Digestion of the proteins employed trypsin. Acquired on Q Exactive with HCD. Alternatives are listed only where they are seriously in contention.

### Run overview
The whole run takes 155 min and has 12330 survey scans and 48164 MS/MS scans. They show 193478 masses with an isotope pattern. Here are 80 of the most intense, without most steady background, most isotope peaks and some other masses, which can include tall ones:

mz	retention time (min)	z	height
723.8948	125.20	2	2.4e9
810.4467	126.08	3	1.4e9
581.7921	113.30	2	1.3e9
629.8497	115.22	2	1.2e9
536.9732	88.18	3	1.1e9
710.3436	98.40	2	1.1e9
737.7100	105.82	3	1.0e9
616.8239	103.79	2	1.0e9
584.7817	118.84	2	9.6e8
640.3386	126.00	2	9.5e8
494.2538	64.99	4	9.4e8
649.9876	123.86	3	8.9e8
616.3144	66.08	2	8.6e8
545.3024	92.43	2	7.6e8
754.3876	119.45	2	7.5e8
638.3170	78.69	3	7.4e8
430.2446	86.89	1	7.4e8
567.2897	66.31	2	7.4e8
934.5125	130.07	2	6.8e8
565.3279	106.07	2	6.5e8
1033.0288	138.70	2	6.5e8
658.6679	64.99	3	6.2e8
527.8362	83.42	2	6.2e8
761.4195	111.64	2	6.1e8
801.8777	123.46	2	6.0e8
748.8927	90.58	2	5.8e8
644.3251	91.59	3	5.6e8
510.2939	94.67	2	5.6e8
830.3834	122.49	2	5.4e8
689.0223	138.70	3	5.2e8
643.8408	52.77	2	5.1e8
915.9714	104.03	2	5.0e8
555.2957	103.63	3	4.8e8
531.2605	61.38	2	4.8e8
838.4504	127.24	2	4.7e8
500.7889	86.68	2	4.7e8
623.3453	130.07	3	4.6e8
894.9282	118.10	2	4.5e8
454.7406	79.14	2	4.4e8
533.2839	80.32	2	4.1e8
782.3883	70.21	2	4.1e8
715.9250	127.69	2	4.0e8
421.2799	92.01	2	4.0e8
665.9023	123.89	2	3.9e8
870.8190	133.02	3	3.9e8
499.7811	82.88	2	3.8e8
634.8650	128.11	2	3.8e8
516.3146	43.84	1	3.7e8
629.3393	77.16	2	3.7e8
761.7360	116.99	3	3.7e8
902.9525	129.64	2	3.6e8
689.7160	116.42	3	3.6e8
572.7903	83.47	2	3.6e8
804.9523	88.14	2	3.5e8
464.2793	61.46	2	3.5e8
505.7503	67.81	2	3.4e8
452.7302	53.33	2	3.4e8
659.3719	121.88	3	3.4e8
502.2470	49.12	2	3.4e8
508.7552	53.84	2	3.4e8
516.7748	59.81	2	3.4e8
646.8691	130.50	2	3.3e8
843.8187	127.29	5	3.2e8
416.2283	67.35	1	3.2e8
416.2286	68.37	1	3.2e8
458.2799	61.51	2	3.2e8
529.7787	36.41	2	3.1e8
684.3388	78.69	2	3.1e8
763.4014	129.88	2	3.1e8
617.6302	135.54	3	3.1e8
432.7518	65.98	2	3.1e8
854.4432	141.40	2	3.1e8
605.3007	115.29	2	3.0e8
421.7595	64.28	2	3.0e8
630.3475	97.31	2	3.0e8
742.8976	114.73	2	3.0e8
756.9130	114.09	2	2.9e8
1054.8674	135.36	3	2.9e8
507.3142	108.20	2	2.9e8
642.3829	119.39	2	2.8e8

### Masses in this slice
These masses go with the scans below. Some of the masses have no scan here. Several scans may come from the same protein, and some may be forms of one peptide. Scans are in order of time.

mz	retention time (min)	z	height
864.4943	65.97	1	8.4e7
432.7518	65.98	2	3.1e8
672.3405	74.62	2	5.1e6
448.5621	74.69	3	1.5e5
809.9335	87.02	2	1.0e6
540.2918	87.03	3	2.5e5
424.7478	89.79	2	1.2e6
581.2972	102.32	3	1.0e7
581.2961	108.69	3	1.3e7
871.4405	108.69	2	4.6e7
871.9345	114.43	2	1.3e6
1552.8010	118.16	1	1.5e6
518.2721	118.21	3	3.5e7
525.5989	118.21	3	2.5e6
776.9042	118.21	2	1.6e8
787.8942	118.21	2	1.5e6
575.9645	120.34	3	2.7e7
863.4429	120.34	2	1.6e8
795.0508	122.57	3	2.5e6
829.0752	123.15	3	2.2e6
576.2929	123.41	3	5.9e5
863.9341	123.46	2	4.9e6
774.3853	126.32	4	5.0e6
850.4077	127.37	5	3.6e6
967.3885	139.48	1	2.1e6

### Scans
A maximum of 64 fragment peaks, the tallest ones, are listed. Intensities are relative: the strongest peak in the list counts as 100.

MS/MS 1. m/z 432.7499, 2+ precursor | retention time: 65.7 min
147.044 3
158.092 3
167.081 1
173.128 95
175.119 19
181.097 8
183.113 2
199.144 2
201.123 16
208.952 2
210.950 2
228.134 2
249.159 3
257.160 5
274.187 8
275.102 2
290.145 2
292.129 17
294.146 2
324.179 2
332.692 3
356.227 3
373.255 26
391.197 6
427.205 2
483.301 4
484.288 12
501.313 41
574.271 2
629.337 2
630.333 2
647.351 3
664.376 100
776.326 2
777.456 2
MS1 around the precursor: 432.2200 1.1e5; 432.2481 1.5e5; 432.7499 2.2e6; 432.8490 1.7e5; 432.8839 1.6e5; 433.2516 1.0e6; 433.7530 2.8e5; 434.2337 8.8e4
Candidates:
  SLYQVVR	99%
Explained peaks: y5 (664.38), a2 (173.13), y4 (501.31), y3 (373.26), y1 (175.12), YQ internal (292.13), b2 (201.12), y4-NH3 (484.29), y2 (274.19), YQV internal (391.20), y2-NH3 (257.16), y4-H2O (483.30), y3-NH3 (356.23), y5-NH3 (647.35), y5++ (332.69), y1-NH3 (158.09), y5-NH3++ (324.18), VV internal (199.14), y6 (777.46), QV internal (228.13), b2-H2O (183.11)

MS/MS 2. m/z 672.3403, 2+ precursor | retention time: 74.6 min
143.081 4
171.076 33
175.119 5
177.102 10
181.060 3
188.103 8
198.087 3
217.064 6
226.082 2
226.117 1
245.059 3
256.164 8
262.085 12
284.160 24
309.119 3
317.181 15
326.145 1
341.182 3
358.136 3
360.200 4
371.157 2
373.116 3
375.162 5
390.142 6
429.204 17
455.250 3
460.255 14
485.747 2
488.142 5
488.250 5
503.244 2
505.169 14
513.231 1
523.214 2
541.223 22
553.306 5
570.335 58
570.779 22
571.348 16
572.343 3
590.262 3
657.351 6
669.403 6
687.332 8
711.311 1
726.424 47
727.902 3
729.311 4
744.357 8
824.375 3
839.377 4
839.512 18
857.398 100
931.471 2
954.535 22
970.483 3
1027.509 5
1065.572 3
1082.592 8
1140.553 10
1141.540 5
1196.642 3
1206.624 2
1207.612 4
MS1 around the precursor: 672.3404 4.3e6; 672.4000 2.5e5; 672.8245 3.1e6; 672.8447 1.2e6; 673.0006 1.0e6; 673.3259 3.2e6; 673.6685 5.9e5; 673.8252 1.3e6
Candidates:
  M(+15.99)NQDIGVPLGQR	99%
Explained peaks: y5 (570.34), y7 (726.42), y9 (954.54), y8 (839.51), b4 (505.17), b2 (262.09), y10 (1082.59), y6 (669.40), b3 (390.14), y1 (175.12), y5-NH3 (553.31), b4-NH3 (488.14), y3 (360.20), y11 (1196.64), y10-NH3 (1065.57), NQD internal (358.14), b2-CH4SO (198.09), b3-NH3 (373.12), b2-NH3 (245.06), b3-CH4SO (326.15)

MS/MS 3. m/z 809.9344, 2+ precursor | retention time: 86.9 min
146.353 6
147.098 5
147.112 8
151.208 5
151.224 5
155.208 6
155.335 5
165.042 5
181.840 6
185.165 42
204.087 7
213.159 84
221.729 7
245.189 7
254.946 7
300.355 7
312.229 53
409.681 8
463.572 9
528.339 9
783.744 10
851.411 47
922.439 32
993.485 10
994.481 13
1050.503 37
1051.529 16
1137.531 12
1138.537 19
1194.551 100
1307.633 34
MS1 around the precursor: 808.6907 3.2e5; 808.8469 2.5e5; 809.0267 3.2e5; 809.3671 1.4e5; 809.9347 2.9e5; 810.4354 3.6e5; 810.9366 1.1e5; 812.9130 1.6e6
Candidates:
  IVVIGSGAAGMTAASSAR	90%
Explained peaks: y14 (1194.55), b2 (213.16), b3 (312.23), y9 (851.41), a2 (185.17), y12 (1050.50), y15 (1307.63), y10 (922.44), y11 13C (994.48), y13 (1137.53), y11 (993.49)

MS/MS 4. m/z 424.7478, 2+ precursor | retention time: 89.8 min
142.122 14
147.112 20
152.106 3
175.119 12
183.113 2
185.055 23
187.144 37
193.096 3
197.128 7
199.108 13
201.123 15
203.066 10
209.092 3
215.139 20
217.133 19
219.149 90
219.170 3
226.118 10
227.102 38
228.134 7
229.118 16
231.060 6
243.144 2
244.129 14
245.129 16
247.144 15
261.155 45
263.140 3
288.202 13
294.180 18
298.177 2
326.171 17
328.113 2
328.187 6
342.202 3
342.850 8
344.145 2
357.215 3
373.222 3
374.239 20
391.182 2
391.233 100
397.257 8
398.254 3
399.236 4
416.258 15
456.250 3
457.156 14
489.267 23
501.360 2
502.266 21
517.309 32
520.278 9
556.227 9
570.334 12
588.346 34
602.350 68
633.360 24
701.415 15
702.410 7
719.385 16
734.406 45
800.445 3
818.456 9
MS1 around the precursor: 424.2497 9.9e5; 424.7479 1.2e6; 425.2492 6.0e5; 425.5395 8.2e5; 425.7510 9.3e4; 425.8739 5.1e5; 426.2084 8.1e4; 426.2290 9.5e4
Candidates:
  FVIDINK	95%
Explained peaks: a2 (219.15), y5 (602.35), y2 (261.16), y4 (489.27), y1 (147.11), y3 (374.24), b2 (247.14), y6 (701.42), y2-NH3 (244.13), VID internal (328.19), IDI internal (342.20), y3-NH3 (357.22), y2-H2O (243.14)

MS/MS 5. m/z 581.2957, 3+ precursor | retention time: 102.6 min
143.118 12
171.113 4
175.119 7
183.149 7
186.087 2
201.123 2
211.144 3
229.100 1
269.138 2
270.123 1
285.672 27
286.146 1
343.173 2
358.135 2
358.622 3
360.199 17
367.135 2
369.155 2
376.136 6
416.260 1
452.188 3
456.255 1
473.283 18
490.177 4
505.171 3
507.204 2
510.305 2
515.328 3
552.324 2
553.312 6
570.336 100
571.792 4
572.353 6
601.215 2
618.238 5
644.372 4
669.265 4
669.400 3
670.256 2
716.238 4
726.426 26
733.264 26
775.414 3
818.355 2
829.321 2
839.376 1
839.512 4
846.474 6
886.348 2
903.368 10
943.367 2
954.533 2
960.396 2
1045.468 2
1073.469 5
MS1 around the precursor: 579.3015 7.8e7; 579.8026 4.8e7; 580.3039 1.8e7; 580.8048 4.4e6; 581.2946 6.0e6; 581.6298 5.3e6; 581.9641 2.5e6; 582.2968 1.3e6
Compared with scan 2, this peptide measures about 398.20 Da heavier. Shared peaks include that scan's y1, y3, y5, y6, y7, y8 and y9. Shifted by that mass: that scan's b4 to 903.37 (b8 here).
Candidates:
  GIPMM(+15.99)NQDIGVPLGQR	50%
  GIPM(+15.99)MNQDIGVPLGQR	45%
These differ only in where the modification sits.
Explained peaks under the best match: y5 (570.34), y5++ (285.67), PMM(+15.99)NQD internal (733.26), y7 (726.43), y4 (473.28), y3 (360.20), a2 (143.12), b8 (903.37), IP-CO internal (183.15), y1 (175.12), y5-NH3 (553.31), PMM(+15.99) internal (376.14), PMM(+15.99)NQ internal (618.24), b10 (1073.47), PMM(+15.99)N internal (490.18), y8 (839.51), b2 (171.11), y6 (669.40), IP internal (211.14), M(+15.99)NQD internal (505.17), y9 (954.53), y3-NH3 (343.17), b8-NH3 (886.35), NQD internal (358.14), GQ internal (186.09), b8-CH4SO (839.38), PM internal (229.10), y4-NH3 (456.26)

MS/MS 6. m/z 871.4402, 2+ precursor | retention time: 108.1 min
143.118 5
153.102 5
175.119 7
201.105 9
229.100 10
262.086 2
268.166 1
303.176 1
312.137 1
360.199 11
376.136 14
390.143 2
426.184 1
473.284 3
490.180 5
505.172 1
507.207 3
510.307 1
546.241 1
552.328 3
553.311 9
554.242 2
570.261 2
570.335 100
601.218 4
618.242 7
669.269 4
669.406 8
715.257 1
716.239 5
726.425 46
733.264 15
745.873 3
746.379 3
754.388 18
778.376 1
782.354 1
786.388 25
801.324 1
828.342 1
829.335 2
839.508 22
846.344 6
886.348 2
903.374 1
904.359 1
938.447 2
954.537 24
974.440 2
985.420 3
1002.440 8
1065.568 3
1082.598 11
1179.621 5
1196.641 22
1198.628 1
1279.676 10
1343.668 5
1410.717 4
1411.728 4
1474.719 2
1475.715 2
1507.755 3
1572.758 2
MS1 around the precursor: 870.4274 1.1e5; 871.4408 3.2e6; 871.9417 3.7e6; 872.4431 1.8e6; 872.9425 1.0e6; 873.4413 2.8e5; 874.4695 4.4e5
Against scan 2, the neutral mass is about 398.20 Da heavier. The peaks in common include scan 2's y3, y5, y6, y7, y8, y9, y10 and y11. Moved by the same mass: scan 2's b4 to 903.37 (b8 here).
Candidates:
  GIPMM(+15.99)NQDIGVPLGQR	98%
Explained peaks: y5 (570.34), y7 (726.43), y14++ (786.39), y9 (954.54), y11 (1196.64), y8 (839.51), y14-CH4SO++ (754.39), PMM(+15.99)NQD internal (733.26), PMM(+15.99) internal (376.14), y10 (1082.60), y3 (360.20), y12-CH4SO (1279.68), PM internal (229.10), PM-CO internal (201.11), y5-NH3 (553.31), y6 (669.41), PMM(+15.99)NQ internal (618.24), y1 (175.12), y12 (1343.67), a2 (143.12), b2-H2O (153.10), PMM(+15.99)N internal (490.18), y11-NH3 (1179.62), y13-CH4SO 13C (1411.73), y13-CH4SO (1410.72), y10-NH3 (1065.57), y4 (473.28), b8-NH3 (886.35), M(+15.99)N internal (262.09), y13 13C (1475.72), M(+15.99)NQ internal (390.14), y13 (1474.72), b3 (268.17), b8 (903.37), y2 (303.18), M(+15.99)NQD internal (505.17), b5 (546.24)

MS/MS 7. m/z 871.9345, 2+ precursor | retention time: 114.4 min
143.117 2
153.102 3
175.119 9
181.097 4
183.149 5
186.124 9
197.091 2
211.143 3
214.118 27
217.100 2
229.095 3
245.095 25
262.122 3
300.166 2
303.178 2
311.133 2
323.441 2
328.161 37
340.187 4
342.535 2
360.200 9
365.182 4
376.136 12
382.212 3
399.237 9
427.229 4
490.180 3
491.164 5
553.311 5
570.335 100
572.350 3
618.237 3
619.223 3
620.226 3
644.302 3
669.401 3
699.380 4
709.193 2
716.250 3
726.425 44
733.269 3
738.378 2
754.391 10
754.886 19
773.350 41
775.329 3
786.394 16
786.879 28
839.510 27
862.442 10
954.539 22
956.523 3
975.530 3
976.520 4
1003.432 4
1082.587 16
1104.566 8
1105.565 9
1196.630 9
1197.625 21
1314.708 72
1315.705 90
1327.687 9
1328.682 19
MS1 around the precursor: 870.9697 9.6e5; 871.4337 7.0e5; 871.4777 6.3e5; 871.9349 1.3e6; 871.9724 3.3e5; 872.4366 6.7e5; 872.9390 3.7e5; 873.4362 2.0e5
Compared with scan 6, the neutral mass is about 0.99 Da heavier. The peaks in common include that scan's y2, y3, y5, y6, y7, y8, y9 and y10. Shifted by that mass, divided by the ion's charge: that scan's y11 to 1197.63, y14++ to 786.88.
Candidates:
  GIPM(+15.99)MN(+0.98)QDIGVPLGQR	90%
  GIPMM(+15.99)N(+0.98)QDIGVPLGQR	5%
These differ only in where the modification sits.
Explained peaks under the best match: y5 (570.34), y7 (726.43), y14++ (786.88), y8 (839.51), y9 (954.54), y11 (1197.63), y12 (1328.68), y10 (1082.59), PM(+15.99)M internal (376.14), y3 (360.20), y1 (175.12), y5-NH3 (553.31), PM(+15.99)MN(+0.98) internal (491.16), b2-H2O (153.10), y6 (669.40), PM(+15.99)MN(+0.98)Q internal (619.22), a2 (143.12), y2 (303.18)

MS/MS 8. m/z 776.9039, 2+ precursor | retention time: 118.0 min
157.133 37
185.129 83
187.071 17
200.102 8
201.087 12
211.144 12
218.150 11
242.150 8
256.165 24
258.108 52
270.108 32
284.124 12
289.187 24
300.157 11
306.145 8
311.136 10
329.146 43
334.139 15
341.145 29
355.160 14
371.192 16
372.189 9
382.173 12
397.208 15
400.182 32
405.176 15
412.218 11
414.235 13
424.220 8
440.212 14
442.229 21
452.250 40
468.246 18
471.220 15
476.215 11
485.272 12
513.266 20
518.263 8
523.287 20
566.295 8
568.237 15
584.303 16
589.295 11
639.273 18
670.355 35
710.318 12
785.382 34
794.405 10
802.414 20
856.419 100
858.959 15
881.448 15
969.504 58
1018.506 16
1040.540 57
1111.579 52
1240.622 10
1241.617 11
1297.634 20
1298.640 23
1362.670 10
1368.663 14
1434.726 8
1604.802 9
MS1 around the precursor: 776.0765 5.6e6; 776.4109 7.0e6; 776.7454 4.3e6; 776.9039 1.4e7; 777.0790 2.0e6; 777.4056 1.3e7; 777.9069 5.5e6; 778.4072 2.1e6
Candidates:
  LAAGEAAIADFAYAAK	99%
Explained peaks: y8 (856.42), b2 (185.13), y9 (969.50), y10 (1040.54), AGE internal (258.11), y11 (1111.58), AAGE internal (329.15), y4 (452.25), a2 (157.13), y6 (670.36), y7 (785.38), b3 (256.17), y3 (289.19), y13 13C (1298.64), b5 (442.23), b6 (513.27), y5 (523.29), y13 (1297.63), GE internal (187.07), b7 (584.30), AIAD internal (371.19), ADF internal (334.14), ADFA internal (405.18), a5 (414.24), FAY internal (382.17), a6 (485.27), EA internal (201.09), y12 13C (1241.62), y2 (218.15), IAD internal (300.16), y12 (1240.62), AYA internal (306.15), b7-H2O (566.30), AAG internal (200.10), b5-H2O (424.22)

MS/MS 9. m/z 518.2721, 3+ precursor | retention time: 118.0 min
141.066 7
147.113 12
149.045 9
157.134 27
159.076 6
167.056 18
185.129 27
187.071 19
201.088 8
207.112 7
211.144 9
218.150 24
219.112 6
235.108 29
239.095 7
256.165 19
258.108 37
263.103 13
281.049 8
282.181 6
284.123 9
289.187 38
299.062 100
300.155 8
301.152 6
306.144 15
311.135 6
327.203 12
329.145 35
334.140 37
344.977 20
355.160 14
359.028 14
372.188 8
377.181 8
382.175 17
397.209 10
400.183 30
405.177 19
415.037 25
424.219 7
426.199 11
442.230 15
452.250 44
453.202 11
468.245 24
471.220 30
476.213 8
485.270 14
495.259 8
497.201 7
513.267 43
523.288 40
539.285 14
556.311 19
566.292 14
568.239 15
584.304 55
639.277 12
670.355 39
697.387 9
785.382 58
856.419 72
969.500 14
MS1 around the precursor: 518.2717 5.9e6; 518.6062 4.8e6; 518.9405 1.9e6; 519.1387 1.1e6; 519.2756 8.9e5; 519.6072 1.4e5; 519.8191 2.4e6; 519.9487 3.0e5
Same neutral mass as scan 8, at another charge and at about the same time. Recurring here: scan 8's y2, y3, y4, y5, y6, y7, y8 and y9.
Candidates:
  LAAGEAAIADFAYAAK	99%
Explained peaks: y8 (856.42), y7 (785.38), b7 (584.30), y4 (452.25), b6 (513.27), y5 (523.29), y6 (670.36), y3 (289.19), AGE internal (258.11), ADF internal (334.14), AAGE internal (329.15), AY internal (235.11), b2 (185.13), a2 (157.13), y2 (218.15), ADFA internal (405.18), GE internal (187.07), b3 (256.17), a7 (556.31), FAY internal (382.18), b5 (442.23), AYA internal (306.14), y9 (969.50), a6 (485.27), b7-H2O (566.29), DF internal (263.10), AAIA internal (327.20), y1 (147.11), b8 (697.39), b6-H2O (495.26), EA internal (201.09), IAD internal (300.16), AYAA internal (377.18), b5-H2O (424.22), DFAY internal (497.20), AY-CO internal (207.11), FA internal (219.11), GE-CO internal (159.08)

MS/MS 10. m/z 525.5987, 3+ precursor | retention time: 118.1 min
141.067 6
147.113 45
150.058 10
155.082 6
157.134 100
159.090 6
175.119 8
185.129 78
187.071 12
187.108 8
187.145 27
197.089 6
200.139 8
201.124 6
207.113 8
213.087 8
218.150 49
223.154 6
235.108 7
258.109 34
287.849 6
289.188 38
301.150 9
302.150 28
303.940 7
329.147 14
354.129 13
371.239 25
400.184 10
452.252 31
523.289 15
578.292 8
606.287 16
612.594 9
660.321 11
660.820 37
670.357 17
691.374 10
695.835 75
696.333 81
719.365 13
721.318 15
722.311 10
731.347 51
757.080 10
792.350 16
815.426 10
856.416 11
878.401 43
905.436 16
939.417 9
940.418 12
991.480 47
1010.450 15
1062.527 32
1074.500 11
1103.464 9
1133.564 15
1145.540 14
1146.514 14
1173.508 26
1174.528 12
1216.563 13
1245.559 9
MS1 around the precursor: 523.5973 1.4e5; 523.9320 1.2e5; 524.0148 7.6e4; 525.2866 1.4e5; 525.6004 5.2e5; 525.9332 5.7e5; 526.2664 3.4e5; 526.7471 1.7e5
Compared with scan 9, this peptide measures about 21.98 Da heavier. The peaks in common include that scan's b2, y1, y2, y3, y4, y5 and y6. Shifted by that mass: that scan's y8 to 878.40, y9 to 991.48.
Candidates:
  LAAGEAAIADFAYAAK, carrying a sodium ion in place of a proton (+21.982 Da) at an undetermined site	90%
Explained peaks: a2 (157.13), y14++ 13C (696.33), b2 (185.13), y14++ (695.84), y15++ (731.35), y2 (218.15), y9 (991.48), y1 (147.11), y8 (878.40), y3 (289.19), AGE internal (258.11), y10 (1062.53), y4 (452.25), y6 (670.36), b10 (905.44), y11 (1133.56), y5 (523.29), AAGE internal (329.15), GE internal (187.07), y13++ (660.32), AY-CO internal (207.11), y2-H2O (200.14), AY internal (235.11), y2-NH3 (201.12)

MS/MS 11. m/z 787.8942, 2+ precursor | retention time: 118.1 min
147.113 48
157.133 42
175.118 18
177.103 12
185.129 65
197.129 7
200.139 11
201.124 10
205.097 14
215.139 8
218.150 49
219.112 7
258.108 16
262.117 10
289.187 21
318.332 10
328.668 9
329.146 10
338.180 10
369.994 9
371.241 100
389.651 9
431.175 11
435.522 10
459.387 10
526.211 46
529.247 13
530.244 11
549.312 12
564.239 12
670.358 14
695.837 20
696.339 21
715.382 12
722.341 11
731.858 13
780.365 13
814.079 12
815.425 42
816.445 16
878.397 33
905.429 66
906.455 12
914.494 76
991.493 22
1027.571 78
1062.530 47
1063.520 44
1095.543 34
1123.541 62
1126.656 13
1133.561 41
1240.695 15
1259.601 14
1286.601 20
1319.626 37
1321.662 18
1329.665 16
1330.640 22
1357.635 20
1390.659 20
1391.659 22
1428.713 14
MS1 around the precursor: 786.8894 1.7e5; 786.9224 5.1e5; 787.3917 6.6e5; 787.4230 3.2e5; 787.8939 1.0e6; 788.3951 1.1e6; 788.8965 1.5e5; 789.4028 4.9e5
Same neutral mass as scan 10, at another charge and at about the same time. Recurring here: that scan's y2, y3, y6, y8, y9, y10, y11 and y14++.
Candidates:
  LAAGEAAIADFAYAAK and a sodium ion in place of a proton (+21.982 Da), position not fixed by the fragments	90%
Explained peaks: b10 (905.43), b2 (185.13), b12 (1123.54), y2 (218.15), y1 (147.11), y10 (1062.53), a2 (157.13), y11 (1133.56), y13 (1319.63), a12 (1095.54), y8 (878.40), y9 (991.49), y14 13C (1391.66), y14++ 13C (696.34), y3 (289.19), b13 (1286.60), y14 (1390.66), y14++ (695.84), b14 (1357.64), AGE internal (258.11), y6 (670.36), y15-H2O++ (722.34), y2-H2O (200.14), AAGE internal (329.15), y2-NH3 (201.12), FA internal (219.11)

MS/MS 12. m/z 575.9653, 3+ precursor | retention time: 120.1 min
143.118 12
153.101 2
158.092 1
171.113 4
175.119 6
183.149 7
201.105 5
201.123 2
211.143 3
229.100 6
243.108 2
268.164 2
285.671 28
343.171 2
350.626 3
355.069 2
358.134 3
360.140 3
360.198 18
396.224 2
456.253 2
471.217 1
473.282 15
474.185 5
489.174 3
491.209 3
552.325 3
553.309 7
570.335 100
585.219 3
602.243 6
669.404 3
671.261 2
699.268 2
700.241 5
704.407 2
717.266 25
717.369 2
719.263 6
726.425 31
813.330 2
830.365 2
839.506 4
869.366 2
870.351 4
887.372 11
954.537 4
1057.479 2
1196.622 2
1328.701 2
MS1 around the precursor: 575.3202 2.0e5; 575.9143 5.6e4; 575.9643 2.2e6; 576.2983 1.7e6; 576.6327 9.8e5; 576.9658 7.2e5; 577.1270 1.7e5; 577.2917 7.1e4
Against scan 6, this peptide measures about 15.99 Da lighter. Shared peaks include that scan's y1, y3, y4, y5, y6, y7, y8 and y9. Shifted by that mass: scan 6's b8 to 887.37.
Candidates:
  GIPMMNQDIGVPLGQR	99%
Explained peaks: y5 (570.34), y7 (726.43), y5++ (285.67), PMMNQD internal (717.27), y3 (360.20), y4 (473.28), a2 (143.12), b8 (887.37), IP-CO internal (183.15), y5-NH3 (553.31), PMMNQ internal (602.24), y1 (175.12), PM internal (229.10), PM-CO internal (201.11), PMMN internal (474.19), y8 (839.51), y9 (954.54), b2 (171.11), b8-NH3 (870.35), PMM internal (360.14), NQD internal (358.13), MNQD internal (489.17), IP internal (211.14), y6 (669.40), b3 (268.16), y3-NH3 (343.17), NQ internal (243.11), b2-H2O (153.10), b10 (1057.48), b8-H2O (869.37), y4-NH3 (456.25), PLGQ internal (396.22), y1-NH3 (158.09), NQDI internal (471.22)

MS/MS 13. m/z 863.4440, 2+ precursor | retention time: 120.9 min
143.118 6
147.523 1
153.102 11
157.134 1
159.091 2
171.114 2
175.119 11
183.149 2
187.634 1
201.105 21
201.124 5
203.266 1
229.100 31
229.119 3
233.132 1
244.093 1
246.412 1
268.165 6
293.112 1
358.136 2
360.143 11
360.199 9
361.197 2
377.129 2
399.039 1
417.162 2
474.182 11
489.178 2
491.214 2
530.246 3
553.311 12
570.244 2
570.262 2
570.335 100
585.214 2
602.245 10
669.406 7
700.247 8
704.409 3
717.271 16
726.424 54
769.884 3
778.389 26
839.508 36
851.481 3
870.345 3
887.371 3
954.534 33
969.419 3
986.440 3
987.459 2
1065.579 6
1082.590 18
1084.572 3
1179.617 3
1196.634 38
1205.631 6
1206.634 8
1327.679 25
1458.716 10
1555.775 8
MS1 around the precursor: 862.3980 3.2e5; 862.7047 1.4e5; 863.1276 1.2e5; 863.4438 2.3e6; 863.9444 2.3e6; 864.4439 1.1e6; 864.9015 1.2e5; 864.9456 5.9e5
The same neutral mass as scan 12, in a different charge state. The peaks in common include that scan's b8, y1, y3, y5, y6, y7, y8 and y9.
Candidates:
  GIPMMNQDIGVPLGQR	99%
Explained peaks: y5 (570.34), y7 (726.42), y11 (1196.63), y8 (839.51), y9 (954.53), PM internal (229.10), y14++ (778.39), y12 (1327.68), PM-CO internal (201.11), y10 (1082.59), PMMNQD internal (717.27), y5-NH3 (553.31), b2-H2O (153.10), PMM internal (360.14), PMMN internal (474.18), y1 (175.12), PMMNQ internal (602.25), y13 (1458.72), y3 (360.20), y14 (1555.78), y6 (669.41), a2 (143.12), b3 (268.17), DI-CO internal (201.12), y11-NH3 (1179.62), b8-NH3 (870.35), b8 (887.37), DI internal (229.12), b5 (530.25), MNQD internal (489.18), MMN internal (377.13), NQD internal (358.14), b2 (171.11), QD internal (244.09)

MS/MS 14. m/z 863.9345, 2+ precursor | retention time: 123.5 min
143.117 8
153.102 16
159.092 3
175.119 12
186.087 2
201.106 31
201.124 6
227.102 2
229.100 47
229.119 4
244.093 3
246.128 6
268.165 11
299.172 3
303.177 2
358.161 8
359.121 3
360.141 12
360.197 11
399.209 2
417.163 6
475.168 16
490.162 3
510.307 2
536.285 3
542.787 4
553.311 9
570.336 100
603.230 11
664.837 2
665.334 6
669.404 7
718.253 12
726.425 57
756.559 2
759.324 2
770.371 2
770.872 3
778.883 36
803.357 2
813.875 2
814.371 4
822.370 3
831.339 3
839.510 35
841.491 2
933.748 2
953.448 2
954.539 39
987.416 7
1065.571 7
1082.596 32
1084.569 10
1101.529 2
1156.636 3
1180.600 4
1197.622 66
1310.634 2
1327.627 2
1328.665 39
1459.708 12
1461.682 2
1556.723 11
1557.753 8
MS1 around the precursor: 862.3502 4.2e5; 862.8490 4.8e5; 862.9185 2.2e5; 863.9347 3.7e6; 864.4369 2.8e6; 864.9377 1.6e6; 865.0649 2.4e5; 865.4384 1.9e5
Against scan 12, the neutral mass is about 0.98 Da heavier. The peaks in common include that scan's b3, y1, y3, y5, y6, y7, y8 and y9.
Candidates:
  GIPMMN(+0.98)QDIGVPLGQR	99%
Explained peaks: y5 (570.34), y11 (1197.62), y7 (726.43), PM internal (229.10), y9 (954.54), y12 (1328.67), y14++ (778.88), y8 (839.51), y10 (1082.60), PM-CO internal (201.11), PMMN(+0.98) internal (475.17), b2-H2O (153.10), y13 (1459.71), y1 (175.12), PMM internal (360.14), PMMN(+0.98)QD internal (718.25), PMMN(+0.98)Q internal (603.23), y3 (360.20), b3 (268.17), y5-NH3 (553.31), a2 (143.12), y10-NH3 (1065.57), y6 (669.40), DI-CO internal (201.12), y11-NH3 (1180.60), DI internal (229.12), N(+0.98)QD internal (359.12), y14-NH3++ 13C (770.87), N(+0.98)Q internal (244.09), LGQ internal (299.17), MN(+0.98)QD internal (490.16), GQ internal (186.09), y12++ (664.84), b4 (399.21), y14-NH3++ (770.37), y2 (303.18)

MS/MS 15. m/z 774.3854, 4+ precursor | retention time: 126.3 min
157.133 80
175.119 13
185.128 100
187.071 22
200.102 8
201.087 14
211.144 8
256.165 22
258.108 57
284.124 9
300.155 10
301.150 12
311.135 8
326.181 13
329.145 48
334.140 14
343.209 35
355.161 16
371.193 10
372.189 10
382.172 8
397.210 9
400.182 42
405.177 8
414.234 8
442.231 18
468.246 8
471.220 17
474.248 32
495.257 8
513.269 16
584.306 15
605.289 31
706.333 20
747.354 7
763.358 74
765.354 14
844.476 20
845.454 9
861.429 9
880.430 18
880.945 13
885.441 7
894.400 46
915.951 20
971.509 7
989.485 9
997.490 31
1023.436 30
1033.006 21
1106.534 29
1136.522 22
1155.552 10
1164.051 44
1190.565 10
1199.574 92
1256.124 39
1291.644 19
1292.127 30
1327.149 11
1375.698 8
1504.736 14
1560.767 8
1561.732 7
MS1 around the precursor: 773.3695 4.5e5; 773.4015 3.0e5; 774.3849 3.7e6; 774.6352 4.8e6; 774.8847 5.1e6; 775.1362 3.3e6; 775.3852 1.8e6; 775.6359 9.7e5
Compared with scan 9, the neutral mass is about 1541.72 Da heavier. Shared peaks include that scan's b2, b3, b5, b6 and b7.
Candidates:
  LAAGEAAIADFAYAAK(+14.02)H(+15.99)ASVVE(+14.02)MGTMMPAR	85%
  LAAGEAAIADFAYAAK(+14.02)HASVVE(+14.02)M(+15.99)GTMMPAR	5%
These differ only in where the modification sits.
Explained peaks under the best match: b2 (185.13), y22++ (1199.57), a2 (157.13), y7 (763.36), AGE internal (258.11), AAGE internal (329.15), y8 (894.40), y21++ (1164.05), y23++ (1256.12), y3 (343.21), y4 (474.25), y5 (605.29), y18++ (997.49), y20++ (1106.53), b3 (256.17), GE internal (187.07), y10 (1136.52), y19++ (1033.01), y6 (706.33), y17++ (915.95), y24++ (1291.64), b5 (442.23), y16++ (880.43), b6 (513.27), b7 (584.31), ADF internal (334.14), EA internal (201.09), y14-NH3++ (765.35), y3-NH3 (326.18), y1 (175.12), y25++ (1327.15), AIAD internal (371.19), y21-NH3++ (1155.55), y22-H2O++ (1190.57), IAD internal (300.16), y24+++ (861.43), ADFA internal (405.18), AAG internal (200.10), b6-H2O (495.26), a5 (414.23)

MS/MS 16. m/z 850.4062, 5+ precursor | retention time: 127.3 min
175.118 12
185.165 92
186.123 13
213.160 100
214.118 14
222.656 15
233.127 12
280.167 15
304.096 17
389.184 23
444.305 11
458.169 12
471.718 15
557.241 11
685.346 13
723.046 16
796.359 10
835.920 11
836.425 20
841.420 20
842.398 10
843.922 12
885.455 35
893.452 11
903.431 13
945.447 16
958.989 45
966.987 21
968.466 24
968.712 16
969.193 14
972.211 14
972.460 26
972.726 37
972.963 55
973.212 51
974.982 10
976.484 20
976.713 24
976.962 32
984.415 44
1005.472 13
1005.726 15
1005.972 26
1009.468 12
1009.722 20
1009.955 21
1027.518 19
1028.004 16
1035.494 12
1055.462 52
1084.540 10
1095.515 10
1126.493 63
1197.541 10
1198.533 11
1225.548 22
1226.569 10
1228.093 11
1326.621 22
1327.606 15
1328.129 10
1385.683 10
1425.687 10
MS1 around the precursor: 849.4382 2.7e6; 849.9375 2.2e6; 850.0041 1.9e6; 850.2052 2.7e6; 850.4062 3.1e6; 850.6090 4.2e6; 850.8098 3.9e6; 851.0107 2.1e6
Candidates:
  VLMPYQLSHTDMYAEADDLHFVNNAAIQQAWDDIRR isolated at M+1	80%
  VLMPYQ(+0.98)LSHTDMYAEADDLHFVNNAAIQQAWDDIRR	10%
The 1 Da shift has two readings: isotope or deamidation.
Explained peaks under the best match: b2 (213.16), a2 (185.17), y16++ (958.99), y15++ (885.46), PYQ internal (389.18), y14++ 13C (836.43), y17++ (1027.52), y18+++ (723.05), y3++ (222.66), y4++ (280.17), y17+++ (685.35), y1 (175.12), y14++ (835.92), y3 (444.31)

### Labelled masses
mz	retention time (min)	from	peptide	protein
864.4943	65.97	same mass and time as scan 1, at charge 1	SLYQVVR	Methyl-coenzyme M reductase subunit alpha (R9TAZ9)
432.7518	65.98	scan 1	SLYQVVR	Methyl-coenzyme M reductase subunit alpha (R9TAZ9)
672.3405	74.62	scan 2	M(+15.99)NQDIGVPLGQR	Methyl-coenzyme M reductase subunit alpha (R9TAZ9)
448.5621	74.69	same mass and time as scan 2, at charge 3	M(+15.99)NQDIGVPLGQR	Methyl-coenzyme M reductase subunit alpha (R9TAZ9)
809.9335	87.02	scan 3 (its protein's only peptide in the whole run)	IVVIGSGAAGMTAASSAR	NADH oxidase of the flavin-dependent disulfide reductase family protein (R9T5H9) (rests on one peptide)
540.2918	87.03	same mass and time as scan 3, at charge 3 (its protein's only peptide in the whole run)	IVVIGSGAAGMTAASSAR	NADH oxidase of the flavin-dependent disulfide reductase family protein (R9T5H9) (rests on one peptide)
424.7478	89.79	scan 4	FVIDINK	Methyl-coenzyme M reductase subunit alpha (R9TAZ9)
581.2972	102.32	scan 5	GIPMM(+15.99)NQDIGVPLGQR (site uncertain)	Methyl-coenzyme M reductase subunit alpha (R9TAZ9)
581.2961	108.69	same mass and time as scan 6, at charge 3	GIPMM(+15.99)NQDIGVPLGQR	Methyl-coenzyme M reductase subunit alpha (R9TAZ9)
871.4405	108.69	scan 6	GIPMM(+15.99)NQDIGVPLGQR	Methyl-coenzyme M reductase subunit alpha (R9TAZ9)
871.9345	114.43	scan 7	GIPM(+15.99)MN(+0.98)QDIGVPLGQR (site uncertain)	Methyl-coenzyme M reductase subunit alpha (R9TAZ9)
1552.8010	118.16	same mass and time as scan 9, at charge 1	LAAGEAAIADFAYAAK	Methyl-coenzyme M reductase subunit alpha (R9TAZ9)
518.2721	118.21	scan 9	LAAGEAAIADFAYAAK	Methyl-coenzyme M reductase subunit alpha (R9TAZ9)
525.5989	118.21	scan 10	LAAGEAAIADFAYAAK and a sodium ion in place of a proton (+21.982 Da), position not fixed by the fragments	Methyl-coenzyme M reductase subunit alpha (R9TAZ9)
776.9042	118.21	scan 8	LAAGEAAIADFAYAAK	Methyl-coenzyme M reductase subunit alpha (R9TAZ9)
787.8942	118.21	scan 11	LAAGEAAIADFAYAAK and a sodium ion in place of a proton (+21.982 Da), position not fixed by the fragments	Methyl-coenzyme M reductase subunit alpha (R9TAZ9)
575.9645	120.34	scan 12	GIPMMNQDIGVPLGQR	Methyl-coenzyme M reductase subunit alpha (R9TAZ9)
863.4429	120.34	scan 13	GIPMMNQDIGVPLGQR	Methyl-coenzyme M reductase subunit alpha (R9TAZ9)
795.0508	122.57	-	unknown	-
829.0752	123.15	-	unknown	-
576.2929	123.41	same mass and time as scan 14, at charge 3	GIPMMN(+0.98)QDIGVPLGQR	Methyl-coenzyme M reductase subunit alpha (R9TAZ9)
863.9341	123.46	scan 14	GIPMMN(+0.98)QDIGVPLGQR	Methyl-coenzyme M reductase subunit alpha (R9TAZ9)
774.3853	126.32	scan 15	LAAGEAAIADFAYAAK(+14.02)H(+15.99)ASVVE(+14.02)MGTMMPAR (site uncertain)	Methyl-coenzyme M reductase subunit alpha (R9TAZ9)
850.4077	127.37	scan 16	VLMPYQLSHTDMYAEADDLHFVNNAAIQQAWDDIRR isolated at M+1 (uncertain)	Methyl-coenzyme M reductase subunit alpha (R9TAZ9)
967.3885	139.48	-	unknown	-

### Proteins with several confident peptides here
- Scans 1, 2, 4, 5, 6, 7, 8, 9, 10, 11, 12, 13, 14, 15 and 16: 7 peptides of Methyl-coenzyme M reductase subunit alpha (MMINT_15640, R9TAZ9, Methanomassiliicoccus intestinalis). These scans cover residues 52-103, 180-186, 203-209 and 241-270 of its 551 residues.